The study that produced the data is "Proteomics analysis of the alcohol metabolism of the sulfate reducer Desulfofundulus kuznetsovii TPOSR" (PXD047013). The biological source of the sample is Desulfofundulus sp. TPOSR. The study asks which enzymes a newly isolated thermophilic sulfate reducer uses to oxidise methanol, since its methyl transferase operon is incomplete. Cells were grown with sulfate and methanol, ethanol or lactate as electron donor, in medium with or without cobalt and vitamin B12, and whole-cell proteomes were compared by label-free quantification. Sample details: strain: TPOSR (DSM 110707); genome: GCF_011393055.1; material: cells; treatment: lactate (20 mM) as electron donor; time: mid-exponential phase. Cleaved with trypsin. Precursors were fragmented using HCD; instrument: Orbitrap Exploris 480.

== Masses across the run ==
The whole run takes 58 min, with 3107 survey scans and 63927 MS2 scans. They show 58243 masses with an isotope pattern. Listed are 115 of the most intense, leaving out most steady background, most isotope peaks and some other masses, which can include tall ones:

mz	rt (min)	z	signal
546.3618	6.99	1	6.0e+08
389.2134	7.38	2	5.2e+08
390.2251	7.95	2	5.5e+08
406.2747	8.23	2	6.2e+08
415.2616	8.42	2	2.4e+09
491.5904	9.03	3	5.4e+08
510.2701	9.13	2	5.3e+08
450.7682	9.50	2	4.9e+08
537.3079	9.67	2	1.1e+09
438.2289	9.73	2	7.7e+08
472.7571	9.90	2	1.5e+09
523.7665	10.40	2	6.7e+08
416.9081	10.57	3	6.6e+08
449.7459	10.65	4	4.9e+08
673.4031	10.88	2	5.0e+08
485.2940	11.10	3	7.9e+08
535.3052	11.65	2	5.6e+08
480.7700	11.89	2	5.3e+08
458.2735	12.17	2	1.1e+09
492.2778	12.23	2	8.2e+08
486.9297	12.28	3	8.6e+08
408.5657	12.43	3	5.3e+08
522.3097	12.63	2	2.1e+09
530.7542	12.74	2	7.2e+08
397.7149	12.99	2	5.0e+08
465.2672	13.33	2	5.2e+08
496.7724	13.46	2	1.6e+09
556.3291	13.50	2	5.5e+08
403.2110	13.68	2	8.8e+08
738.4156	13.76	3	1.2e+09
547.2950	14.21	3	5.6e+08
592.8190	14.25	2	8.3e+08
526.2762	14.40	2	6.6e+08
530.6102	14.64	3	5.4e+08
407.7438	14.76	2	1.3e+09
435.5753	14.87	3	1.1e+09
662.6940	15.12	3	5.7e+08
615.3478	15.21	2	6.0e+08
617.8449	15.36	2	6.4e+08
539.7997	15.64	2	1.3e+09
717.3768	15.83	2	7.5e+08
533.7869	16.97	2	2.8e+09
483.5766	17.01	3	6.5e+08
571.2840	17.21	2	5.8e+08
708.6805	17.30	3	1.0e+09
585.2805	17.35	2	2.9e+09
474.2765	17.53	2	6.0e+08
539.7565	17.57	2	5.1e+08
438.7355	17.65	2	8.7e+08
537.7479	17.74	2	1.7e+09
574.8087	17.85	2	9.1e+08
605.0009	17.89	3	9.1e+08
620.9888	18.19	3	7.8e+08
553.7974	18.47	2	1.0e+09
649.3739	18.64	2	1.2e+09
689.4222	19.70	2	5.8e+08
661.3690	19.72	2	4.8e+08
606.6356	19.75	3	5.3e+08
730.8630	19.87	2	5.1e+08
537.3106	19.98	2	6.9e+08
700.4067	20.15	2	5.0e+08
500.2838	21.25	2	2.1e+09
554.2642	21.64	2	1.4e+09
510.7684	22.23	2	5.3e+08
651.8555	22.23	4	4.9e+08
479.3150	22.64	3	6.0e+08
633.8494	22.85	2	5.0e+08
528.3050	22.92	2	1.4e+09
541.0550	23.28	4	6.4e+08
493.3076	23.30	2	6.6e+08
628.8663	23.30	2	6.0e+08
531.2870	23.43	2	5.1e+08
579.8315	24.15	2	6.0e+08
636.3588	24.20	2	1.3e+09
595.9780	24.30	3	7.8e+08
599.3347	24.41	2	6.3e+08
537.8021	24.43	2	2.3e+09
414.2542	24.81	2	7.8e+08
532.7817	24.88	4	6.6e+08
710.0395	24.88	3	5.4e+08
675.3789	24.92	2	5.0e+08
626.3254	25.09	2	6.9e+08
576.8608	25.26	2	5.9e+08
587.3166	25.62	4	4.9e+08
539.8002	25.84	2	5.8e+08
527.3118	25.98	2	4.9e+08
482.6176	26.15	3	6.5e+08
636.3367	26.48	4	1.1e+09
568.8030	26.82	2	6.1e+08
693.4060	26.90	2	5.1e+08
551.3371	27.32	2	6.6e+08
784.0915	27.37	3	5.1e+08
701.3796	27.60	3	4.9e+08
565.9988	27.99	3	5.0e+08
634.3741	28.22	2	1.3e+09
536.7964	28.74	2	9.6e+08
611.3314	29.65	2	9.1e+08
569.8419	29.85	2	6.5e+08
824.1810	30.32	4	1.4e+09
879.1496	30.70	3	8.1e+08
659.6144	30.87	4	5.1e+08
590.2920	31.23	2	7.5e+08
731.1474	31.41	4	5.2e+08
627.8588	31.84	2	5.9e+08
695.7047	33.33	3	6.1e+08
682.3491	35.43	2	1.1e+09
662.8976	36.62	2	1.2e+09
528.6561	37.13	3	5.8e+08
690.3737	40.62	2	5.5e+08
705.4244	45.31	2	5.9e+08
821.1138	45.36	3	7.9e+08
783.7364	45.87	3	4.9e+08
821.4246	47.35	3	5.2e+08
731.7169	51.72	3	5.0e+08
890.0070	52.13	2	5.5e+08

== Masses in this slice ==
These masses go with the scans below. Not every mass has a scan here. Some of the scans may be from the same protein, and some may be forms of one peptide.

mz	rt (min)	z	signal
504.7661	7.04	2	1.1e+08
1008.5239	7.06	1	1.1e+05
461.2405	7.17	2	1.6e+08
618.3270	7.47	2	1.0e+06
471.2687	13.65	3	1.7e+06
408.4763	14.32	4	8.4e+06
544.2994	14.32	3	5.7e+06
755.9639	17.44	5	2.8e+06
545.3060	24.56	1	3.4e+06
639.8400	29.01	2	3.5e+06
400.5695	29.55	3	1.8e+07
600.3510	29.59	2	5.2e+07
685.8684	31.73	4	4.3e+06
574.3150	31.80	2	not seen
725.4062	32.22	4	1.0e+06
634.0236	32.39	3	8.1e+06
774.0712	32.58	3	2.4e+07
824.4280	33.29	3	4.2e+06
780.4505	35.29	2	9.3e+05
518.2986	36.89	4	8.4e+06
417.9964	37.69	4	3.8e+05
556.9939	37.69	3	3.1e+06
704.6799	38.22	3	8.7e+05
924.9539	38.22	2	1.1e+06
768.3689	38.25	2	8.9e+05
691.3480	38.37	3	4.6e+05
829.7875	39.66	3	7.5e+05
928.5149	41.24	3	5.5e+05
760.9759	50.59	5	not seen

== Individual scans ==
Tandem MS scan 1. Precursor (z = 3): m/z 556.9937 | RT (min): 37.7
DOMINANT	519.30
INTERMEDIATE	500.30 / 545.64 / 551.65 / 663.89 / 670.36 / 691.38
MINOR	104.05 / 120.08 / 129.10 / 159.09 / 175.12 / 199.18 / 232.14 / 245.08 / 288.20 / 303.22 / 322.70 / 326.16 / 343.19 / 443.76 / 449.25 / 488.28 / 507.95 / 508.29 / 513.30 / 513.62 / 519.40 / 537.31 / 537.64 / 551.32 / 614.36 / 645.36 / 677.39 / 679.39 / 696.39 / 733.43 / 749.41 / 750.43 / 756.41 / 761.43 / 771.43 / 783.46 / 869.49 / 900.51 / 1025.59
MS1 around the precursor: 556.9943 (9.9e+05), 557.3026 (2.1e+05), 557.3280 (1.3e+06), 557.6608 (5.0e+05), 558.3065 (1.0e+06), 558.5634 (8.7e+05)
Ions assigned: 288.20 y2 +RI | 488.28 y4 +AE | 322.70 y5++ +R | 443.76 y7++ +LE | 500.30 y8++ +I | 614.36 y10++ +VE | 663.89 y11++ +V | 343.19 b2 +WR | 670.36 b5 +VVE | 783.46 b6 +I | 1025.59 b8 +LE | 513.30 b8++ | 691.38 b11++ +RAE | 756.41 y6-NH3 | 869.49 y7-NH3 | 733.43 y12-NH3++ | 326.16 b2-NH3 | 551.32 parent-NH3+++ | 159.09 imm(W) | 551.65 parent-NH3+++ iso1
Sequence: WRVVEILERAERI (firm)
Protein: Small ribosomal subunit protein uS17 (rpsQ, A0A1M6G8N6, Desulfofundulus thermosubterraneus)

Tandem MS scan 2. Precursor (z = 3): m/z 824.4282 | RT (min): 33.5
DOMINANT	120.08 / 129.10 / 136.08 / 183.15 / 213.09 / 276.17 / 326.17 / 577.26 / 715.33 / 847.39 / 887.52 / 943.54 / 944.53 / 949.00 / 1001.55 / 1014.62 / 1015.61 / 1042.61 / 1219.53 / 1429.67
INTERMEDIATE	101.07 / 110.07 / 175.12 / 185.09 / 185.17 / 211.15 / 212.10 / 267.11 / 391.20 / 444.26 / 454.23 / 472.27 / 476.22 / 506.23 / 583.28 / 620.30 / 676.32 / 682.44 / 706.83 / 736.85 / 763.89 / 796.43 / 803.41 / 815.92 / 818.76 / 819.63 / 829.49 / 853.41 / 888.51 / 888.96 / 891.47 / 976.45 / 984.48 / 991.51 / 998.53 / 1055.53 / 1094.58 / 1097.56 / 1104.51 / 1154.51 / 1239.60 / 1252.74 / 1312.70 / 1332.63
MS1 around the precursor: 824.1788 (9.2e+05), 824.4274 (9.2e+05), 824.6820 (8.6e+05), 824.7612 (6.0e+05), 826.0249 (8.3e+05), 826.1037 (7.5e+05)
Ions assigned: 175.12 y1 +R | 276.17 y2 +T | 391.20 y3 +D | 506.23 y4 +D | 577.26 y5 +A | 676.32 y6 +V | 847.39 y8 +GN | 976.45 y9 +E | 1104.51 y10 +Q | 1219.53 y11 +D | 1332.63 y12 +L | 1429.67 y13 +P | 715.33 y13++ | 682.44 b6 | 829.49 b7 +F | 943.54 b8 +N | 472.27 b8++ | 1042.61 b9 +V | 1252.74 b11 +PL | 706.83 y13-NH3++ | 185.17 a2 | 1014.62 a9 | 818.76 parent-NH3+++ | 183.15 internal PL-CO | 211.15 internal PL | 326.17 internal PLD | 454.23 internal PLDQ | 476.22 internal VDFN | 583.28 internal PLDQE | 101.07 imm(Q) | 120.08 imm(F)
Sequence: VLVRVDFNVPLDQEGNVADDTR (firm)
Protein: Phosphoglycerate kinase (pgk, A0A1M6C497, Desulfofundulus thermosubterraneus)

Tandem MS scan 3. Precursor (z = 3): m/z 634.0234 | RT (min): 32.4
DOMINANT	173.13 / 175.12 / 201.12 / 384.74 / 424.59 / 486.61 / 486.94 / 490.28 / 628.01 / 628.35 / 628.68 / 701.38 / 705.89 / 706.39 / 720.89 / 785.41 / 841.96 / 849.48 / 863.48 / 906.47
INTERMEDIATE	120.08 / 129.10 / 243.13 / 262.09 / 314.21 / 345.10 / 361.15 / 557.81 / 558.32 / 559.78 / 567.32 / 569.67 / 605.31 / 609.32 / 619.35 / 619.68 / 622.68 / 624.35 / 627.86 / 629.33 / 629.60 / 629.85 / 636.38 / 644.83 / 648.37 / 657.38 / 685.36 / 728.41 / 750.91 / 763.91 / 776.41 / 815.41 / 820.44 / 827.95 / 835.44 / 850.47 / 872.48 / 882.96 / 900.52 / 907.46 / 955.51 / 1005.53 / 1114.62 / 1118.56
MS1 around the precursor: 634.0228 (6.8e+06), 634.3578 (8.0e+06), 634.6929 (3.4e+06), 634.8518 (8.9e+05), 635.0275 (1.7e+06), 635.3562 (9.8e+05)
Ions assigned: 175.12 y1 +R | 490.28 y4 +LMA | 605.31 y5 +D | 558.32 y10++ | 636.38 y11++ +R | 850.47 y15++ | 567.32 y15+++ | 201.12 b2 +SL | 314.21 b3 +L | 785.41 b7 | 955.51 b9 +VA | 648.37 b12++ +LAR | 705.89 b13++ +D | 827.95 b15++ +LM | 863.48 b16++ +A | 815.41 y7-NH3 | 627.86 y11-NH3++ | 685.36 y12-NH3++ | 720.89 y13-NH3++ | 841.96 y15-NH3++ | 173.13 a2 | 628.01 parent-H2O+++ | 628.35 parent-NH3+++ | 243.13 internal LE | 706.39 b13++ iso1
Sequence: SLLEADRVALARDLMAR (firm)
Protein: Phosphoglycerate kinase (pgk, A0A1M6C497, Desulfofundulus thermosubterraneus)

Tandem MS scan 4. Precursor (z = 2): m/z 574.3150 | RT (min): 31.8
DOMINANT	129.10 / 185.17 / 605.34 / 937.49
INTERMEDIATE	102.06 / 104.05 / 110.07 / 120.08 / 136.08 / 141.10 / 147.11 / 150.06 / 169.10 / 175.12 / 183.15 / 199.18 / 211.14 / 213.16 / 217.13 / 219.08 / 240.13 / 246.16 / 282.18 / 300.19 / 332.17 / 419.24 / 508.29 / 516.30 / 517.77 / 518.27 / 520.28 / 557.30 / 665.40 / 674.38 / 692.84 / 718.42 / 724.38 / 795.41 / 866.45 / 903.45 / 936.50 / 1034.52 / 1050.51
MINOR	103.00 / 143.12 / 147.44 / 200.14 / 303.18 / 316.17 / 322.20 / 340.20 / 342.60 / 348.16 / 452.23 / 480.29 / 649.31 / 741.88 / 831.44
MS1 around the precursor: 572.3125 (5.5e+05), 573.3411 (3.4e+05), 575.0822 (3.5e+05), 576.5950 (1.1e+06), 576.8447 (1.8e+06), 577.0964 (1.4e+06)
Ions assigned: 147.11 y1 +K | 520.28 y4 +LME | 724.38 y6 +GF | 795.41 y7 +A | 866.45 y8 +A | 937.49 y9 +A | 1034.52 y10 +P | 517.77 y10++ | 211.14 b2 +LP | 282.18 b3 +A | 129.10 y1-H2O | 183.15 a2 | 240.13 internal PAA | 102.06 imm(E) | 104.05 imm(M) | 120.08 imm(F) | 518.27 y10++ iso1
Sequence: LPAAAGFLMEK (firm)
Protein: Phosphoglycerate kinase (pgk, A0A1M6C497, Desulfofundulus thermosubterraneus)

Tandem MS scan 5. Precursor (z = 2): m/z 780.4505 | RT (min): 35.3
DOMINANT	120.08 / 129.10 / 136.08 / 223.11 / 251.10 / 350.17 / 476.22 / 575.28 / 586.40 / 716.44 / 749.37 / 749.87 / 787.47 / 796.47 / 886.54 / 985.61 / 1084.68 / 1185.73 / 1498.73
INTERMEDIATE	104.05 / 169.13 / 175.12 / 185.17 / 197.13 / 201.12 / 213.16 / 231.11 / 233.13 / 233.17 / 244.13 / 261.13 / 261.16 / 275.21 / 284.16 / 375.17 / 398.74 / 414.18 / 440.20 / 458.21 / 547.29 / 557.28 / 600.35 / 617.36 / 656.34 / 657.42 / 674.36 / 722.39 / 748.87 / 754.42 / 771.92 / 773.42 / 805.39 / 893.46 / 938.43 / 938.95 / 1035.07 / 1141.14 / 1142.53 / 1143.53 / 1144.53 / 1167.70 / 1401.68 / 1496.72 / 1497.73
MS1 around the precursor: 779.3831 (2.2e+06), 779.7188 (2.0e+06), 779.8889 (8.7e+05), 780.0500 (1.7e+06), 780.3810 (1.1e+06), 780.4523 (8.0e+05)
Ions assigned: 175.12 y1 +R | 617.36 y5 | 716.44 y6 +V | 787.47 y7 +A | 886.54 y8 +V | 985.61 y9 +V | 1084.68 y10 +V | 1185.73 y11 +T | 657.42 y12++ +K | 375.17 b3 +MDK | 476.22 b4 +T | 575.28 b5 +V | 674.36 b6 +V | 773.42 b7 +V | 458.21 b4-H2O | 557.28 b5-H2O | 656.34 b6-H2O | 104.05 imm(M)
Sequence: MDKTVVVAVETLVR (firm)
Protein: Small ribosomal subunit protein uS17 (rpsQ, A0A1M6G8N6, Desulfofundulus thermosubterraneus)

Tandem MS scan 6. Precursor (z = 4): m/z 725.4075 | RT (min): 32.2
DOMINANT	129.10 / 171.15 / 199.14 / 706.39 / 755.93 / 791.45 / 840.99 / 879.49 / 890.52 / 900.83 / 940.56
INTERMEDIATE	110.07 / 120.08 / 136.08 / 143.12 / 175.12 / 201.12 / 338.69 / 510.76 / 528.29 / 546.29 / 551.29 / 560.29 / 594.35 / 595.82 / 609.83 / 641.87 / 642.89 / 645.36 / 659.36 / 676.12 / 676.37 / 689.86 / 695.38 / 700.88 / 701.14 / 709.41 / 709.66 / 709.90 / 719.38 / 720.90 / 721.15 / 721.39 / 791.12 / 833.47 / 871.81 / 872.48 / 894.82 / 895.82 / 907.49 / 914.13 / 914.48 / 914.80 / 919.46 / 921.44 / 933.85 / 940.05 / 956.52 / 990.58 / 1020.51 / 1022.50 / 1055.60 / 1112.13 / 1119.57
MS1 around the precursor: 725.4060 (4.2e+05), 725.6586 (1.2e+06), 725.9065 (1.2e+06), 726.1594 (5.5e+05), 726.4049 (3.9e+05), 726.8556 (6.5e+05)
Ions assigned: 175.12 y1 +R | 676.37 y5 | 338.69 y5++ | 641.87 y10++ | 706.39 y11++ +E | 755.93 y12++ +V | 791.45 y13++ +A | 840.99 y14++ +V | 890.52 y15++ +V | 940.05 y16++ +V | 990.58 y17++ +T | 833.47 y21+++ | 871.81 y22+++ +D | 900.83 y23+++ +S | 933.85 y24+++ +V | 199.14 b2 +VV | 919.46 b8 | 1020.51 b9 +T | 510.76 b9++ | 1119.57 b10 +V | 560.29 b10++ | 609.83 b11++ +V | 659.36 b12++ +V | 1112.13 b20++ | 551.29 b10-H2O++ | 907.49 b17-NH3++ | 956.52 b18-H2O++ | 171.15 a2 | 709.41 parent-CH4SO++++ | 720.90 parent-H2O++++ | 721.15 parent-NH3++++ | 201.12 internal TV | 110.07 imm(H) | 136.08 imm(Y) | 709.66 parent-CH4SO++++ iso1 | 709.90 parent-CH4SO++++ iso2
Sequence: VVSDKM[Oxidation]DKTVVVAVETLVRHPLYQR (firm)
Protein: Small ribosomal subunit protein uS17 (rpsQ, A0A1M6G8N6, Desulfofundulus thermosubterraneus)

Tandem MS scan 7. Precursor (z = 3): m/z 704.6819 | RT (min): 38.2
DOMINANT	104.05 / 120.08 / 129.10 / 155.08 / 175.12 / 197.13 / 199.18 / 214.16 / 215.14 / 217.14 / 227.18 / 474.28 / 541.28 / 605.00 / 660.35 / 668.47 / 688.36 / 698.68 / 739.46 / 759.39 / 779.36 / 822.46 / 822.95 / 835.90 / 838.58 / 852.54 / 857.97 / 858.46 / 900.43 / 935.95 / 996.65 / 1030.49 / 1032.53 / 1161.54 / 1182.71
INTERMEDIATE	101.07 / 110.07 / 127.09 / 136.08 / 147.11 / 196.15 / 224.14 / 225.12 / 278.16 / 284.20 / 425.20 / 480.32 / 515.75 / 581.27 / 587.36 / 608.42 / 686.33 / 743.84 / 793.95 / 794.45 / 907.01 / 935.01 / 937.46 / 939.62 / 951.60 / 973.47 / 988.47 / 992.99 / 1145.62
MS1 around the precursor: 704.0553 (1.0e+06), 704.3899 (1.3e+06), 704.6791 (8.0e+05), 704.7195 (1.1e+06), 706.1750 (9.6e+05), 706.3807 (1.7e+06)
Ions assigned: 175.12 y1 +R | 541.28 y5 | 688.36 y6 +F | 759.39 y7 +A | 988.47 y9 +ND | 743.84 y13++ | 779.36 y14++ +A | 835.90 y15++ +L | 900.43 y16++ +E | 935.95 y17++ +A | 224.14 b2-H2O | 225.12 b2-NH3 | 425.20 b4-NH3 | 101.07 a1 | 214.16 a2 | 698.68 parent-H2O+++ | 110.07 imm(H) | 120.08 imm(F) | 136.08 imm(Y)
Sequence: QLAELADVYVNDAFGTAHR + a sodium ion in place of a proton (+21.982 Da) (site open) (good)
Protein: Phosphoglycerate kinase (pgk, A0A1M6C497, Desulfofundulus thermosubterraneus)

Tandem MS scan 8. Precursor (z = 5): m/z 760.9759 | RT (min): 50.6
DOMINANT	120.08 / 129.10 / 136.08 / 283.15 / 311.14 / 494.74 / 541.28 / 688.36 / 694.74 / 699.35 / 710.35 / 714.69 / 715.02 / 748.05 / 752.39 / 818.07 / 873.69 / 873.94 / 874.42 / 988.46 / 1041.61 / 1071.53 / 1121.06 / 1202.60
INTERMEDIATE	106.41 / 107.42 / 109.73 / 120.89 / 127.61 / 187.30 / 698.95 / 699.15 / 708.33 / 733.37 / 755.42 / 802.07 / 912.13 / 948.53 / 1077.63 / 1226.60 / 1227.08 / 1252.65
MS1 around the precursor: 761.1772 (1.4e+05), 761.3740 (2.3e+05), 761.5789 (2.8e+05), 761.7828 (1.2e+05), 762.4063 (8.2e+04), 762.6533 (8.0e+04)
Relative to scan 7, the neutral mass is about 1688.82 Da heavier. Recurring here: that scan's y5, y6 and y9.
Ions assigned: 541.28 y5 | 688.36 y6 +F | 874.42 y8 +DA | 988.46 y9 +N | 494.74 y9++ | 698.95 y31^5 | 311.14 b2 +FY | 1226.60 b21++ | 818.07 b21+++ | 283.15 a2 | 120.08 imm(F) | 136.08 imm(Y) | 699.15 y31^5 iso1 | 699.35 y31^5 iso2
Sequence: FYPGEEKNDEKFARQLAELADVYVNDAFGTAHR (tentative)
Protein: Phosphoglycerate kinase (pgk, A0A1M6C497, Desulfofundulus thermosubterraneus), if the peptide is right

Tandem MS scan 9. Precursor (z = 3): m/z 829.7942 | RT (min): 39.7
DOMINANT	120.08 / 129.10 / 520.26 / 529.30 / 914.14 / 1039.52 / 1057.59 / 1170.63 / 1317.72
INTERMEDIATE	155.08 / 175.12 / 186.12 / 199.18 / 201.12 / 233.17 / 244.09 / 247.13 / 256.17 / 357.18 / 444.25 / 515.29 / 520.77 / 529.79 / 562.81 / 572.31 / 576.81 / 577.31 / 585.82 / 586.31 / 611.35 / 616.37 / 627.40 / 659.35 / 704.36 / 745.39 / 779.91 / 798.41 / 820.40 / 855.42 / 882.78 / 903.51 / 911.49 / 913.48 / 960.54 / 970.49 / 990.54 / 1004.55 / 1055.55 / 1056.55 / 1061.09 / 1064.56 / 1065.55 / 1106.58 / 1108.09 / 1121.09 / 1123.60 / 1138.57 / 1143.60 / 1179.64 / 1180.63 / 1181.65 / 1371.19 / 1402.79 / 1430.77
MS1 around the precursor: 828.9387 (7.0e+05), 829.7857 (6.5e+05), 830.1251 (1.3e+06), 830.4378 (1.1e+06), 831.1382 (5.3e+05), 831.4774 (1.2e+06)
Ions assigned: 616.37 y5 | 903.51 y8 +STV | 960.54 y9 +G | 1057.59 y10 +P | 529.30 y10++ | 1317.72 y12 +FL | 745.39 b7 | 913.48 b9 +PA | 970.49 b10 +G | 1170.63 b12 +SI | 659.35 b13++ +F | 1430.77 b14 +L | 129.10 y1-H2O | 1039.52 b11-H2O | 520.26 b11-H2O++ | 576.81 b12-H2O++ | 155.08 internal GP | 201.12 internal SI | 357.18 internal VQE | 120.08 imm(F) | 577.31 b12-H2O++ iso1
Sequence: MGRPVFGPAGSIFLPGSTVVQEIK (good)
Protein: Outer membrane protein assembly factor BamB, contains PQQ-like beta-propeller repeat (SAMN02745219_01514, A0A1M6FQJ2, Desulfofundulus thermosubterraneus)

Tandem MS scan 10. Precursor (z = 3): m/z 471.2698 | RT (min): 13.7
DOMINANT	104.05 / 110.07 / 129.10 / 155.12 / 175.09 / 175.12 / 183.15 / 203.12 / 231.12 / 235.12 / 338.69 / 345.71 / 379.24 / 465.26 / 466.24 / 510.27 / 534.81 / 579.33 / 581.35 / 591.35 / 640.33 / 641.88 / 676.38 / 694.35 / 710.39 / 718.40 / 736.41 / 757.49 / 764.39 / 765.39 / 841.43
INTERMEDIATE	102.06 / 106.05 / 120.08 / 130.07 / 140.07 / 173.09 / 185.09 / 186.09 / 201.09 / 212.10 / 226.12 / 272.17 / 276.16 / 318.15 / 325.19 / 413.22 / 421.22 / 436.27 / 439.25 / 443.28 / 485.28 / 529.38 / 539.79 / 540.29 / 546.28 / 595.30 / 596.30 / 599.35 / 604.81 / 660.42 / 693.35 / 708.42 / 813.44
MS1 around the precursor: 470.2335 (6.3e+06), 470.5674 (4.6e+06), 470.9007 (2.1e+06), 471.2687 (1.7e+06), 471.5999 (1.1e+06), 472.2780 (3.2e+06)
Compared with scan 6, this peptide measures about 1486.81 Da lighter. Shared peaks include scan 6's y1, y5, y5++ and y10++.
Ions assigned: 175.12 y1 +R | 466.24 y3 +YQ | 579.33 y4 +L | 676.38 y5 +P | 338.69 y5++ | 813.44 y6 +H | 485.28 y7++ +R | 534.81 y8++ +V | 591.35 y9++ +L | 641.88 y10++ +T | 599.35 b5 | 736.41 b6 +H | 581.35 b5-H2O | 718.40 b6-H2O | 102.06 a1 | 708.42 a6 | 465.26 parent-H2O+++ | 110.07 imm(H)
Sequence: ETLVRHPLYQR (firm)
Protein: Small ribosomal subunit protein uS17 (rpsQ, A0A1M6G8N6, Desulfofundulus thermosubterraneus)

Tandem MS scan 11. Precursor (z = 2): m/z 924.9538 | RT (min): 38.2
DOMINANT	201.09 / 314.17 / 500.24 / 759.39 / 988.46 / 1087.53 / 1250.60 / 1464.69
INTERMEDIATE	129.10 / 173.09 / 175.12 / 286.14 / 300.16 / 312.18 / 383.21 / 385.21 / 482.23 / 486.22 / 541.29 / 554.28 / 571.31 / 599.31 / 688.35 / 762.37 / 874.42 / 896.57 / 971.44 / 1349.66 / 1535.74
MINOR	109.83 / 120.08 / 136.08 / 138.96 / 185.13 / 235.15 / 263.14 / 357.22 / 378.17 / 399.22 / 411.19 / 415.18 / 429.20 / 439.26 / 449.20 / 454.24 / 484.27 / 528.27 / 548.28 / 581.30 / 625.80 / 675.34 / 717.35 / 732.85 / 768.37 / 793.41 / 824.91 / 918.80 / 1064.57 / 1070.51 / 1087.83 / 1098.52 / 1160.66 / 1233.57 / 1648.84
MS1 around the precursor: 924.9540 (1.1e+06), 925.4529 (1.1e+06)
Relative to scan 7, this peptide measures about 263.13 Da lighter. The two peak together, so the shorter may have broken off the longer in the ion source. The peaks in common include that scan's y1, y5, y6, y7 and y9.
Ions assigned: 175.12 y1 +R | 312.18 y2 +H | 383.21 y3 +A | 484.27 y4 +T | 541.29 y5 +G | 688.35 y6 +F | 759.39 y7 +A | 874.42 y8 +D | 988.46 y9 +N | 1087.53 y10 +V | 1250.60 y11 +Y | 625.80 y11++ | 1349.66 y12 +V | 675.34 y12++ | 1464.69 y13 +D | 732.85 y13++ | 1535.74 y14 +A | 768.37 y14++ | 1648.84 y15 +L | 824.91 y15++ | 201.09 b2 +AE | 314.17 b3 +L | 385.21 b4 +A | 500.24 b5 +D | 599.31 b6 +V | 762.37 b7 +Y | 429.20 y8-NH3++ | 971.44 y9-NH3 | 486.22 y9-NH3++ | 1070.51 y10-NH3 | 1233.57 y11-NH3 | 482.23 b5-H2O | 581.30 b6-H2O | 173.09 a2 | 571.31 a6 | 185.13 internal LA | 235.15 internal VY-CO | 263.14 internal VY | 286.14 internal ADV | 300.16 internal LAD | 378.17 internal DVY | 399.22 internal LADV | 449.20 internal ADVY | 120.08 imm(F) | 136.08 imm(Y)
Sequence: AELADVYVNDAFGTAHR (firm)
Protein: Phosphoglycerate kinase (pgk, A0A1M6C497, Desulfofundulus thermosubterraneus)

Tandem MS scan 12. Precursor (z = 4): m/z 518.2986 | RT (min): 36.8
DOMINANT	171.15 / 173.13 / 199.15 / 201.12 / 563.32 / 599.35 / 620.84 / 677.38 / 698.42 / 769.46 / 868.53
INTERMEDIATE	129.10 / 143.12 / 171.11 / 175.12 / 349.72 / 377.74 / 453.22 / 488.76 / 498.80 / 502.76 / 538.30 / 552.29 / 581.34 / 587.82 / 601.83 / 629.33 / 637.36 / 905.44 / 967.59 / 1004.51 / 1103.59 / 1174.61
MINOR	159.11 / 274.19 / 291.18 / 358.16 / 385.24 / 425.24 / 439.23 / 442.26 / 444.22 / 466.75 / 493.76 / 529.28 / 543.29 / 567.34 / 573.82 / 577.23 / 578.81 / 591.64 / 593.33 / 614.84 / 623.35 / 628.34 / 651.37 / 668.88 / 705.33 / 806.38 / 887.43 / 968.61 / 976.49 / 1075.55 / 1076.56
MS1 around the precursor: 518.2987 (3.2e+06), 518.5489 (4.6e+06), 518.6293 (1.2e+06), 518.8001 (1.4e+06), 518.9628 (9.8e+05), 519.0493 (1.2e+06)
Ions assigned: 175.12 y1 +R | 274.19 y2 +V | 599.35 y5 +ET[Dehydrated]L | 698.42 y6 +V | 349.72 y6++ | 769.46 y7 +A | 385.24 y7++ | 868.53 y8 +V | 967.59 y9 +V | 199.15 b2 +VV | 1004.51 b9 | 502.76 b9++ | 1103.59 b10 +V | 552.29 b10++ | 601.83 b11++ +V | 651.37 b12++ +V | 581.34 y5-H2O | 291.18 y5-H2O++ | 493.76 b9-H2O++ | 543.29 b10-H2O++ | 171.15 a2 | 143.12 internal VA-CO | 171.11 internal VA | 173.13 internal TV-CO | 201.12 internal TV | 425.24 internal VET[Dehydrated]L
Sequence: VVSDKMDKTVVVAVET[Dehydrated]LVR (tentative); else VVSDKMDKTVVVAVE[Dehydrated]TLVR (speculative)
Protein: Small ribosomal subunit protein uS17 (rpsQ, A0A1M6G8N6, Desulfofundulus thermosubterraneus)

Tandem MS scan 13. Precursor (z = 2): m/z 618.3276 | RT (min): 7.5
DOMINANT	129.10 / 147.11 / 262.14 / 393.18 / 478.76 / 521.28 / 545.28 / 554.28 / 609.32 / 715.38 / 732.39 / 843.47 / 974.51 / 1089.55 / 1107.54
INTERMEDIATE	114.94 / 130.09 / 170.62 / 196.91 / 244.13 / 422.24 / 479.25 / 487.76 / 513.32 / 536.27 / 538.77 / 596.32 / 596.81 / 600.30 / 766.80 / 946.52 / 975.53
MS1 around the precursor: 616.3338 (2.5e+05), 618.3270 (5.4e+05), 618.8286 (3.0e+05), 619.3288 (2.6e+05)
Ions assigned: 147.11 y1 +K | 262.14 y2 +D | 393.18 y3 +M | 521.28 y4 +K | 513.32 b5 | 715.38 b7 +SD | 843.47 b8 +K | 422.24 b8++ | 974.51 b9 +M | 487.76 b9++ | 1089.55 b10 +D | 545.28 b10++ | 129.10 y1-H2O | 130.09 y1-NH3 | 244.13 y2-H2O | 478.76 b9-H2O++ | 479.25 b9-NH3++ | 536.27 b10-H2O++ | 609.32 parent-H2O++
Sequence: TGRVVSDKMDK (firm)
Protein: Small ribosomal subunit protein uS17 (rpsQ, A0A1M6G8N6, Desulfofundulus thermosubterraneus)

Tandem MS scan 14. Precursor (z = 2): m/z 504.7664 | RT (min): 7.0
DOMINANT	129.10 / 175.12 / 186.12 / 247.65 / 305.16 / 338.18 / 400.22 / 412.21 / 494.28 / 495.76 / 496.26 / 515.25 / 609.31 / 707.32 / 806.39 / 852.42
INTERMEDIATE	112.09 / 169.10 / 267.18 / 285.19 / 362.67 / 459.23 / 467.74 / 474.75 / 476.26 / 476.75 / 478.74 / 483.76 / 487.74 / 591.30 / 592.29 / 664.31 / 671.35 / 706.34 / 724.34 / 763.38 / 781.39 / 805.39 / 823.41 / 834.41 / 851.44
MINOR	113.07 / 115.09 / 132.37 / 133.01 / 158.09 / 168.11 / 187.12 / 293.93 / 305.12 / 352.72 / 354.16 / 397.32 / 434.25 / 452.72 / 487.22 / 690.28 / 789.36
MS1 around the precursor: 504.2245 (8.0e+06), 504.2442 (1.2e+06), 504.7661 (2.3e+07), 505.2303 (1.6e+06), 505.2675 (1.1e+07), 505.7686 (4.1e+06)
Ions assigned: 175.12 y1 +R | 338.18 y2 +Y | 494.28 y3 +R | 609.31 y4 +D | 305.16 y4++ | 724.34 y5 +D | 362.67 y5++ | 823.41 y6 +V | 412.21 y6++ | 476.26 y7++ +K | 186.12 b2 +GK | 285.19 b3 +V | 400.22 b4 +D | 515.25 b5 +D | 671.35 b6 +R | 834.41 b7 +Y | 158.09 y1-NH3 | 591.30 y4-H2O | 592.29 y4-NH3 | 707.32 y5-NH3 | 354.16 y5-NH3++ | 805.39 y6-H2O | 806.39 y6-NH3 | 467.74 y7-NH3++ | 168.11 b2-H2O | 169.10 b2-NH3 | 267.18 b3-H2O | 495.76 parent-H2O++ | 496.26 parent-NH3++ | 112.09 imm(R-NH3)
Sequence: GKVDDRYR (firm)
Protein: Phosphoglycerate kinase (pgk, A0A1M6C497, Desulfofundulus thermosubterraneus)

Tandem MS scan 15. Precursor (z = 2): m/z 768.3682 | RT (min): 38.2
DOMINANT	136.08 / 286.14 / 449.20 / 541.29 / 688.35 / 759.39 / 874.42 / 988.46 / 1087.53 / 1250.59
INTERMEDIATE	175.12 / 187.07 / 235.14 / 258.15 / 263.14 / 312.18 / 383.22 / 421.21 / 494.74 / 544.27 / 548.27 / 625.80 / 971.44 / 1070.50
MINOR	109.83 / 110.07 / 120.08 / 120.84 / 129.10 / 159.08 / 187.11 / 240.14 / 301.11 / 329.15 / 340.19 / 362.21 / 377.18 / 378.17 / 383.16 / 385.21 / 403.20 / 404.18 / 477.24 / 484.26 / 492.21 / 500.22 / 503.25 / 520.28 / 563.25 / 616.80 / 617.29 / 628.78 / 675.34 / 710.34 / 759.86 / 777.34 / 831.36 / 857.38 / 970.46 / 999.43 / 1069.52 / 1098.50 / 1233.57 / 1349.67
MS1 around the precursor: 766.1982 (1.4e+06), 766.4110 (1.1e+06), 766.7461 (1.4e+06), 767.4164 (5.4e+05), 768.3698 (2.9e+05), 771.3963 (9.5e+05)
Compared with scan 11, the neutral mass is about 313.17 Da lighter. Recurring here: scan 11's y7, y8, y9, y10, y11, y11++, y12 and y12++. Moved by the same mass: scan 11's b6 to 286.14 (b3 here), b7 to 449.20 (b4 here).
Ions assigned: 175.12 y1 +R | 312.18 y2 +H | 383.22 y3 +A | 484.26 y4 +T | 541.29 y5 +G | 688.35 y6 +F | 759.39 y7 +A | 874.42 y8 +D | 988.46 y9 +N | 494.74 y9++ | 1087.53 y10 +V | 544.27 y10++ | 1250.59 y11 +Y | 625.80 y11++ | 1349.67 y12 +V | 675.34 y12++ | 187.07 b2 +AD | 286.14 b3 +V | 449.20 b4 +Y | 548.27 b5 +V | 777.34 b7 +ND | 970.46 y9-H2O | 971.44 y9-NH3 | 1069.52 y10-H2O | 1070.50 y10-NH3 | 1233.57 y11-NH3 | 616.80 y11-H2O++ | 617.29 y11-NH3++ | 831.36 b8-NH3 | 159.08 a2 | 258.15 a3 | 421.21 a4 | 520.28 a5 | 759.86 parent-NH3++ | 235.14 internal VY-CO | 263.14 internal VY | 301.11 internal NDA | 329.15 internal VND | 362.21 internal VYV | 377.18 internal YVN | 378.17 internal DVY | 477.24 internal DVYV | 492.21 internal YVND | 110.07 imm(H) | 120.08 imm(F) | 136.08 imm(Y)
Sequence: ADVYVNDAFGTAHR (firm)
Protein: Phosphoglycerate kinase (pgk, A0A1M6C497, Desulfofundulus thermosubterraneus)

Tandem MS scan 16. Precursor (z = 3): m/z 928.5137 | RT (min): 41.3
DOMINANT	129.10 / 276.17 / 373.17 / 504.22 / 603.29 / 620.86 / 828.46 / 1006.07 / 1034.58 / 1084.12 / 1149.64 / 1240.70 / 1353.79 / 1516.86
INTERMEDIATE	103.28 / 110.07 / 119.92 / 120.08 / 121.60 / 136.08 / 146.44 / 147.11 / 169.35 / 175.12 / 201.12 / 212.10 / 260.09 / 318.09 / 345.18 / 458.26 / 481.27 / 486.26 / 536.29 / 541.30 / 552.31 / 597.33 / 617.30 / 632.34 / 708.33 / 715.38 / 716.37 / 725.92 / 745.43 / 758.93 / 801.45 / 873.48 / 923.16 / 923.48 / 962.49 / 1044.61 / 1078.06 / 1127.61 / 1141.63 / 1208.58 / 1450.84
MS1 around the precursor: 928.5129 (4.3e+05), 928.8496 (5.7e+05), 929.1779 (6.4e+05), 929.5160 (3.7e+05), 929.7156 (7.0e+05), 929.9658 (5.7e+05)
Ions assigned: 175.12 y1 +R | 276.17 y2 +T | 632.34 y6 | 745.43 y7 +L | 1240.70 y12 | 620.86 y12++ | 1353.79 y13 +L | 1516.86 y14 +Y | 758.93 y14++ | 1006.07 y19++ | 1034.58 y20++ +G | 1084.12 y21++ +V | 1149.64 y22++ +M | 201.12 b2 +LS | 373.17 b4 +GD | 486.26 b5 +I | 617.30 b6 +M | 716.37 b7 +V | 345.18 a4 | 458.26 a5 | 212.10 internal PN | 260.09 internal SGD | 136.08 imm(Y)
Sequence: LSGDIMVGPNGLLYLPVGNKLAAVDTR (firm)
Protein: Outer membrane protein assembly factor BamB, contains PQQ-like beta-propeller repeat (SAMN02745219_01514, A0A1M6FQJ2, Desulfofundulus thermosubterraneus)

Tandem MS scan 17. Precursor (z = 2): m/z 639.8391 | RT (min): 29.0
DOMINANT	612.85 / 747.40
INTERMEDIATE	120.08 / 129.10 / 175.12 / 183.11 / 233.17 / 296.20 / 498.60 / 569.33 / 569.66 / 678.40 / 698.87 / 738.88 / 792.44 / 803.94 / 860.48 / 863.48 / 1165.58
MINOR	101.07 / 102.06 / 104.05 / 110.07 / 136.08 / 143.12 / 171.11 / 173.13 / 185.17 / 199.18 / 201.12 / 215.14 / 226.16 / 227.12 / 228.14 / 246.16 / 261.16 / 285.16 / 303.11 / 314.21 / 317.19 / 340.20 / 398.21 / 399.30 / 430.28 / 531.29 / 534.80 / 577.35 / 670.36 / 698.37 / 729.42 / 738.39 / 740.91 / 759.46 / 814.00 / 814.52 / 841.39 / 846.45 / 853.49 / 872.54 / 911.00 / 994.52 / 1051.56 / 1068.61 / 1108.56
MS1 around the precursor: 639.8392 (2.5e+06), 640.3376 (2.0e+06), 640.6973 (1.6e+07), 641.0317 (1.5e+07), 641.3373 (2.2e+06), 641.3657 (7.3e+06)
Ions assigned: 175.12 y1 +R | 246.16 y2 +A | 317.19 y3 +A | 430.28 y4 +L | 577.35 y5 +F | 678.40 y6 +T | 792.44 y7 +N | 863.48 y8 +A | 994.52 y9 +M | 1108.56 y11 +GG | 1165.58 y12 +G | 171.11 b2 +IG | 228.14 b3 +G | 285.16 b4 +G | 846.45 y8-NH3 | 143.12 a2 | 303.11 internal GGGM | 104.05 imm(M) | 120.08 imm(F)
Sequence: IGGGMANTFLAAR (firm)
Protein: Phosphoglycerate kinase (pgk, A0A1M6C497, Desulfofundulus thermosubterraneus)

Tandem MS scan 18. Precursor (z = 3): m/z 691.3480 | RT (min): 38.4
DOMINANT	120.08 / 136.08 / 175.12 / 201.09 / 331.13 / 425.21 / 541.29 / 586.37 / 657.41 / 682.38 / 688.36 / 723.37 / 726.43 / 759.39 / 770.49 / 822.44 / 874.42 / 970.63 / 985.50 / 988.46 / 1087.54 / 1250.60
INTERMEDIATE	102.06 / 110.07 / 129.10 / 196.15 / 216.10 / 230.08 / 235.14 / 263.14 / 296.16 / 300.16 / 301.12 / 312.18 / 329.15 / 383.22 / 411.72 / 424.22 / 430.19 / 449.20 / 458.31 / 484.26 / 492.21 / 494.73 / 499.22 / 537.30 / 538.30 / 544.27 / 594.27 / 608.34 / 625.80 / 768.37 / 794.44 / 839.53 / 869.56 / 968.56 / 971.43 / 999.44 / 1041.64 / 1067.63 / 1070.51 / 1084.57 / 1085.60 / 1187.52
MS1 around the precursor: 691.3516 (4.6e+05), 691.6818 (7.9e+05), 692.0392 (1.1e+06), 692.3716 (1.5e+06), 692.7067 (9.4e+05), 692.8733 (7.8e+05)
Compared with scan 7, this peptide measures about 40.00 Da lighter. Shared peaks include scan 7's y1, y5, y6, y7 and y9.
Ions assigned: 175.12 y1 +R | 312.18 y2 +H | 383.22 y3 +A | 484.26 y4 +T | 541.29 y5 +G | 688.36 y6 +F | 759.39 y7 +A | 874.42 y8 +D | 988.46 y9 +N | 494.73 y9++ | 1087.54 y10 +V | 544.27 y10++ | 1250.60 y11 +Y | 625.80 y11++ | 723.37 b7 | 822.44 b8 +V | 985.50 b9 +Y | 1084.57 b10 +V | 971.43 y9-NH3 | 1070.51 y10-NH3 | 296.16 b3-NH3 | 424.22 b4-H2O | 425.21 b4-NH3 | 537.30 b5-H2O | 608.34 b6-H2O | 794.44 a8 | 201.09 internal AE | 230.08 internal ND | 235.14 internal VY-CO | 263.14 internal VY | 301.12 internal NDA | 329.15 internal VND | 492.21 internal YVND | 102.06 imm(E) | 110.07 imm(H) | 120.08 imm(F) | 136.08 imm(Y)
Sequence: QLAELAD[Dehydrated]VYVNDAFGTAHR (fair)
Protein: Phosphoglycerate kinase (pgk, A0A1M6C497, Desulfofundulus thermosubterraneus), if the peptide is right

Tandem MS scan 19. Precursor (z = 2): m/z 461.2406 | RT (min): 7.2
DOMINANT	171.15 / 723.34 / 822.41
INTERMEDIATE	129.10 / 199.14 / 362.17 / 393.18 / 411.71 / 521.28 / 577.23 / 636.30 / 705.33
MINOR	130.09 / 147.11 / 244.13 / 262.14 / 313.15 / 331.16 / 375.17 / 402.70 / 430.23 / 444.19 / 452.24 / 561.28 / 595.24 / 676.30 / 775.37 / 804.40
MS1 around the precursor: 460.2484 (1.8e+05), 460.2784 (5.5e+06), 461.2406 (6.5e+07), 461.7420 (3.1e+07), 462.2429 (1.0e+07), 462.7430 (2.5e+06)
Compared with scan 13, this peptide measures about 314.17 Da lighter. Shared peaks include scan 13's y1, y2, y3 and y4. Moved by the same mass: that scan's b5 to 199.14 (b2 here), b10 to 775.37 (b7 here).
Ions assigned: 147.11 y1 +K | 262.14 y2 +D | 393.18 y3 +M | 521.28 y4 +K | 636.30 y5 +D | 723.34 y6 +S | 362.17 y6++ | 822.41 y7 +V | 411.71 y7++ | 199.14 b2 +VV | 775.37 b7 | 129.10 y1-H2O | 130.09 y1-NH3 | 244.13 y2-H2O | 375.17 y3-H2O | 705.33 y6-H2O | 804.40 y7-H2O | 402.70 y7-H2O++ | 171.15 a2 | 452.24 parent-H2O++ | 313.15 internal SDK-H2O | 331.16 internal SDK | 430.23 internal VSDK
Sequence: VVSDKMDK (firm)
Protein: Small ribosomal subunit protein uS17 (rpsQ, A0A1M6G8N6, Desulfofundulus thermosubterraneus)

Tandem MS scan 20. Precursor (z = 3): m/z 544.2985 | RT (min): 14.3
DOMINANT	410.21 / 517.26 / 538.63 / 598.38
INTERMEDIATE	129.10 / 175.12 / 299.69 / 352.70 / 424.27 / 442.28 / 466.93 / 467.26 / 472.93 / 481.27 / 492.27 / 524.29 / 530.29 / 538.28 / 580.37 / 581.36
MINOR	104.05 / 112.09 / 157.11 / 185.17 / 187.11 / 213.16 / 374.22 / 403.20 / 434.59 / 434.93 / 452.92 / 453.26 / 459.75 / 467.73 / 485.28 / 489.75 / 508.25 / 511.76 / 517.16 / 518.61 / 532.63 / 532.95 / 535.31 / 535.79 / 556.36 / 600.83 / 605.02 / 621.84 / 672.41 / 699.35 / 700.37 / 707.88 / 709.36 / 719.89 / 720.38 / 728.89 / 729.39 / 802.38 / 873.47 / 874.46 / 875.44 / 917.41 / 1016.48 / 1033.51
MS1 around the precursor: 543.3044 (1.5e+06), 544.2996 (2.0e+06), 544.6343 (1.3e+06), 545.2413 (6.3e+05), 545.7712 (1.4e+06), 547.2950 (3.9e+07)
Ions assigned: 175.12 y1 +R | 598.38 y5 | 299.69 y5++ | 434.59 y10+++ | 472.93 y11+++ +D | 403.20 b6++ | 459.75 b7++ +L | 1033.51 b8 +D | 517.26 b8++ | 728.89 b12++ | 157.11 y1-H2O | 581.36 y5-NH3 | 1016.48 b8-NH3 | 508.25 b8-H2O++ | 719.89 b12-H2O++ | 720.38 b12-NH3++ | 187.11 a2 | 538.63 parent-NH3+++ | 424.27 internal PVAR | 112.09 imm(R-NH3) | 434.93 y10+++ iso1 | 729.39 b12++ iso1
Sequence: VDDRYRLDPVARR (good)
Protein: Phosphoglycerate kinase (pgk, A0A1M6C497, Desulfofundulus thermosubterraneus)

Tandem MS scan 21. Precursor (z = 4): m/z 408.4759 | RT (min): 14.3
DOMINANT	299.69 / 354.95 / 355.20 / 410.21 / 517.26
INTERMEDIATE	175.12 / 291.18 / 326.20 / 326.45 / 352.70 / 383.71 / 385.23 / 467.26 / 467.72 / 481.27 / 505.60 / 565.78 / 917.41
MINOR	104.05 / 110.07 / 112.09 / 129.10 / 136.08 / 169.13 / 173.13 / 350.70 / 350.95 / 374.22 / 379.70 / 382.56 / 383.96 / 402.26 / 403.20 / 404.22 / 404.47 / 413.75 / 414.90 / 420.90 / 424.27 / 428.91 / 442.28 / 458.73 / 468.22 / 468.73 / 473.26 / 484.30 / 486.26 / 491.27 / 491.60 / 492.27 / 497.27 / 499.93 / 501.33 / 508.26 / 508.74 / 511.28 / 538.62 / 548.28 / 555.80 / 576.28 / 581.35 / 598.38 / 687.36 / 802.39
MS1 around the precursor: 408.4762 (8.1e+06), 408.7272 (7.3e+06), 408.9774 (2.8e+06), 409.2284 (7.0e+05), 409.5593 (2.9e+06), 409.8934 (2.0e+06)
The same neutral mass as scan 20, at another charge and at about the same time. The peaks in common include scan 20's b6++, b8++, y1, y5 and y5++.
Ions assigned: 175.12 y1 +R | 402.26 y3 +AR | 501.33 y4 +V | 598.38 y5 +P | 299.69 y5++ | 413.75 y7++ +LD | 382.56 y9+++ +YR | 326.20 y10++++ +R | 354.95 y11++++ +D | 511.28 y12+++ +D | 383.71 y12++++ | 403.20 b6++ | 517.26 b8++ +LD | 565.78 b9++ +P | 486.26 b12+++ +VAR | 385.23 y3-NH3 | 484.30 y4-NH3 | 581.35 y5-NH3 | 291.18 y5-NH3++ | 468.22 b4-H2O | 508.26 b8-H2O++ | 508.74 b8-NH3++ | 404.22 parent-NH3++++ | 424.27 internal PVAR | 548.28 internal YRLD | 112.09 imm(R-NH3) | 136.08 imm(Y) | 326.45 y10++++ iso1 | 355.20 y11++++ iso1 | 383.96 y12++++ iso1
Sequence: VDDRYRLDPVARR (firm)
Protein: Phosphoglycerate kinase (pgk, A0A1M6C497, Desulfofundulus thermosubterraneus)

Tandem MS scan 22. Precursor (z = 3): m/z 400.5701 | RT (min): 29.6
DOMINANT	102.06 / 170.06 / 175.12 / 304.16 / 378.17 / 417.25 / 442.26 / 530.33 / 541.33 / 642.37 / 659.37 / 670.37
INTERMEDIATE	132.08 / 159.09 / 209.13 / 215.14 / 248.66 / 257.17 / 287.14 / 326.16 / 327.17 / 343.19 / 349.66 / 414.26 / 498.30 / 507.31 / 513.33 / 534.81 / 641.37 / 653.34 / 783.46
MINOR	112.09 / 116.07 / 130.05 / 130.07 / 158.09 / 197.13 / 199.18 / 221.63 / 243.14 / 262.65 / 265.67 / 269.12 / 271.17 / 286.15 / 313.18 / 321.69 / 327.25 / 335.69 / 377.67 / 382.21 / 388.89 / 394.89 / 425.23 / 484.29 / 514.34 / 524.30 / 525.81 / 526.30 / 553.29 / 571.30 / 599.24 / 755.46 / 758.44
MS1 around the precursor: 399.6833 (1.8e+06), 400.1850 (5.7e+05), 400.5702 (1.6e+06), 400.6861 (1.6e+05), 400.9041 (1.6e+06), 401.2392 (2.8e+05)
Compared with scan 1, the neutral mass is about 469.27 Da lighter. Recurring here: scan 1's b2, b5 and b6. Shifted by that mass, divided by the ion's charge: scan 1's y7++ to 209.13 (y3++ here), y8++ to 265.67 (y4++ here).
Ions assigned: 175.12 y1 +R | 304.16 y2 +E | 417.25 y3 +L | 209.13 y3++ | 530.33 y4 +I | 265.67 y4++ | 659.37 y5 +E | 758.44 y6 +V | 507.31 y8++ +RV | 343.19 b2 +WR | 442.26 b3 +V | 221.63 b3++ | 541.33 b4 +V | 271.17 b4++ | 670.37 b5 +E | 335.69 b5++ | 783.46 b6 +I | 158.09 y1-NH3 | 286.15 y2-H2O | 287.14 y2-NH3 | 641.37 y5-H2O | 498.30 y8-H2O++ | 326.16 b2-NH3 | 425.23 b3-NH3 | 524.30 b4-NH3 | 262.65 b4-NH3++ | 653.34 b5-NH3 | 327.17 b5-NH3++ | 414.26 a3 | 513.33 a4 | 642.37 a5 | 755.46 a6 | 394.89 parent-NH3+++ | 215.14 internal EI-CO | 243.14 internal EI | 484.29 internal RVVE | 102.06 imm(E) | 112.09 imm(R-NH3) | 159.09 imm(W)
Sequence: WRVVEILER (firm)
Protein: Small ribosomal subunit protein uS17 (rpsQ, A0A1M6G8N6, Desulfofundulus thermosubterraneus)

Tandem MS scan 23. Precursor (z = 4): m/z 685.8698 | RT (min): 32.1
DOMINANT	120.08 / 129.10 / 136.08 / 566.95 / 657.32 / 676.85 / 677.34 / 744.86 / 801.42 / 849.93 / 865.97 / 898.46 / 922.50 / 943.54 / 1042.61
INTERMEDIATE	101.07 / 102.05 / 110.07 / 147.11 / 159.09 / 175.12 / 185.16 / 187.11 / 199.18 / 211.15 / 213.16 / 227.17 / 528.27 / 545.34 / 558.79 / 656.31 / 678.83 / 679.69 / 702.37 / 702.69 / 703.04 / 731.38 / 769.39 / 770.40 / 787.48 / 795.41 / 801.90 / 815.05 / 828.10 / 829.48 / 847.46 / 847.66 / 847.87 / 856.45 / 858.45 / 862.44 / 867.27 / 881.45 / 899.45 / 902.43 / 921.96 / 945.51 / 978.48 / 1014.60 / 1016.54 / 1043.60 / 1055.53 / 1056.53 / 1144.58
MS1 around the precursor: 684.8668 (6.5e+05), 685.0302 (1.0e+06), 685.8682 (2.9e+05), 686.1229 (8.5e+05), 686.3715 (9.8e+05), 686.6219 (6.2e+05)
Relative to scan 2, the neutral mass is about 269.19 Da heavier. Shared peaks include that scan's b7, b8, b9 and y1. Moved by the same mass, divided by the ion's charge: scan 2's y6 to 945.51 (y8 here), y13++ to 849.93 (y15++ here).
Ions assigned: 175.12 y1 +R | 545.34 y4 +TRI | 945.51 y8 | 558.79 y10++ +GN | 744.86 y13++ +DQE | 849.93 y15++ +PL | 566.95 y15+++ | 899.45 y16++ +V | 213.16 b2 +VL | 829.48 b7 | 943.54 b8 +N | 1042.61 b9 +V | 898.46 b16++ | 678.83 y12-NH3++ | 185.16 a2 | 101.07 imm(Q) | 102.05 imm(E) | 120.08 imm(F)
Sequence: VLVRVDFNVPLDQEGNVADDTRIR (good)
Protein: Phosphoglycerate kinase (pgk, A0A1M6C497, Desulfofundulus thermosubterraneus)

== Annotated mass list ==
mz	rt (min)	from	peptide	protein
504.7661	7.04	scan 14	GKVDDRYR	pgk
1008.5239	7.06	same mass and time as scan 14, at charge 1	GKVDDRYR	pgk
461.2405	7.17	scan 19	VVSDKMDK	rpsQ
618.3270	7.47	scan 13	TGRVVSDKMDK	rpsQ
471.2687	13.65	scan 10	ETLVRHPLYQR	rpsQ
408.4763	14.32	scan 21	VDDRYRLDPVARR	pgk
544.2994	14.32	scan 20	VDDRYRLDPVARR	pgk
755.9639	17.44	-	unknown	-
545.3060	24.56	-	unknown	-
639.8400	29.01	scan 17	IGGGMANTFLAAR	pgk
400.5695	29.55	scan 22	WRVVEILER	rpsQ
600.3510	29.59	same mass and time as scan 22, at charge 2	WRVVEILER	rpsQ
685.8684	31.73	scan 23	VLVRVDFNVPLDQEGNVADDTRIR	pgk
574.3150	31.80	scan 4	LPAAAGFLMEK	pgk
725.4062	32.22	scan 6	VVSDKM[Oxidation]DKTVVVAVETLVRHPLYQR	rpsQ
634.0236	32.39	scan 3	SLLEADRVALARDLMAR	pgk
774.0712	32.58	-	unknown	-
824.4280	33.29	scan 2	VLVRVDFNVPLDQEGNVADDTR	pgk
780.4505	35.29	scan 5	MDKTVVVAVETLVR	rpsQ
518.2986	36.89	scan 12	VVSDKMDKTVVVAVET[Dehydrated]LVR (site uncertain)	rpsQ
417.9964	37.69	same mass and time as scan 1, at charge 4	WRVVEILERAERI	rpsQ
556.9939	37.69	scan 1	WRVVEILERAERI	rpsQ
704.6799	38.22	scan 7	QLAELADVYVNDAFGTAHR, carrying a sodium ion in place of a proton (+21.982 Da) at an undetermined site	pgk
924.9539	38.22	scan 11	AELADVYVNDAFGTAHR	pgk
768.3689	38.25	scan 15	ADVYVNDAFGTAHR	pgk
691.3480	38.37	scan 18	QLAELAD[Dehydrated]VYVNDAFGTAHR (uncertain)	pgk, if the peptide is right
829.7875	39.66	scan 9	MGRPVFGPAGSIFLPGSTVVQEIK	Outer membrane protein assembly factor BamB, contains PQQ-like beta-propeller repeat (A0A1M6FQJ2)
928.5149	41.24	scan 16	LSGDIMVGPNGLLYLPVGNKLAAVDTR	Outer membrane protein assembly factor BamB, contains PQQ-like beta-propeller repeat (A0A1M6FQJ2)
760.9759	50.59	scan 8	FYPGEEKNDEKFARQLAELADVYVNDAFGTAHR (uncertain)	pgk, if the peptide is right

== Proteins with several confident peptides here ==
- Scans 1, 5, 6, 10, 12, 13, 19 and 22: 8 peptides of Small ribosomal subunit protein uS17 (rpsQ, A0A1M6G8N6, Desulfofundulus thermosubterraneus). These scans cover residues 11-38 and 75-87 of its 87 residues.
- Scans 2, 3, 4, 7, 11, 14, 15, 17, 20, 21 and 23: 10 peptides of Phosphoglycerate kinase (pgk, A0A1M6C497, Desulfofundulus thermosubterraneus). These scans cover residues 15-38, 65-79, 133-151, 163-173, 217-229 and 236-252 of its 395 residues. Scans 8 and 18 may belong here too.
- Scans 9 and 16: 2 peptides of Outer membrane protein assembly factor BamB, contains PQQ-like beta-propeller repeat (SAMN02745219_01514, A0A1M6FQJ2, Desulfofundulus thermosubterraneus). These scans cover residues 58-84 and 99-122 of its 394 residues.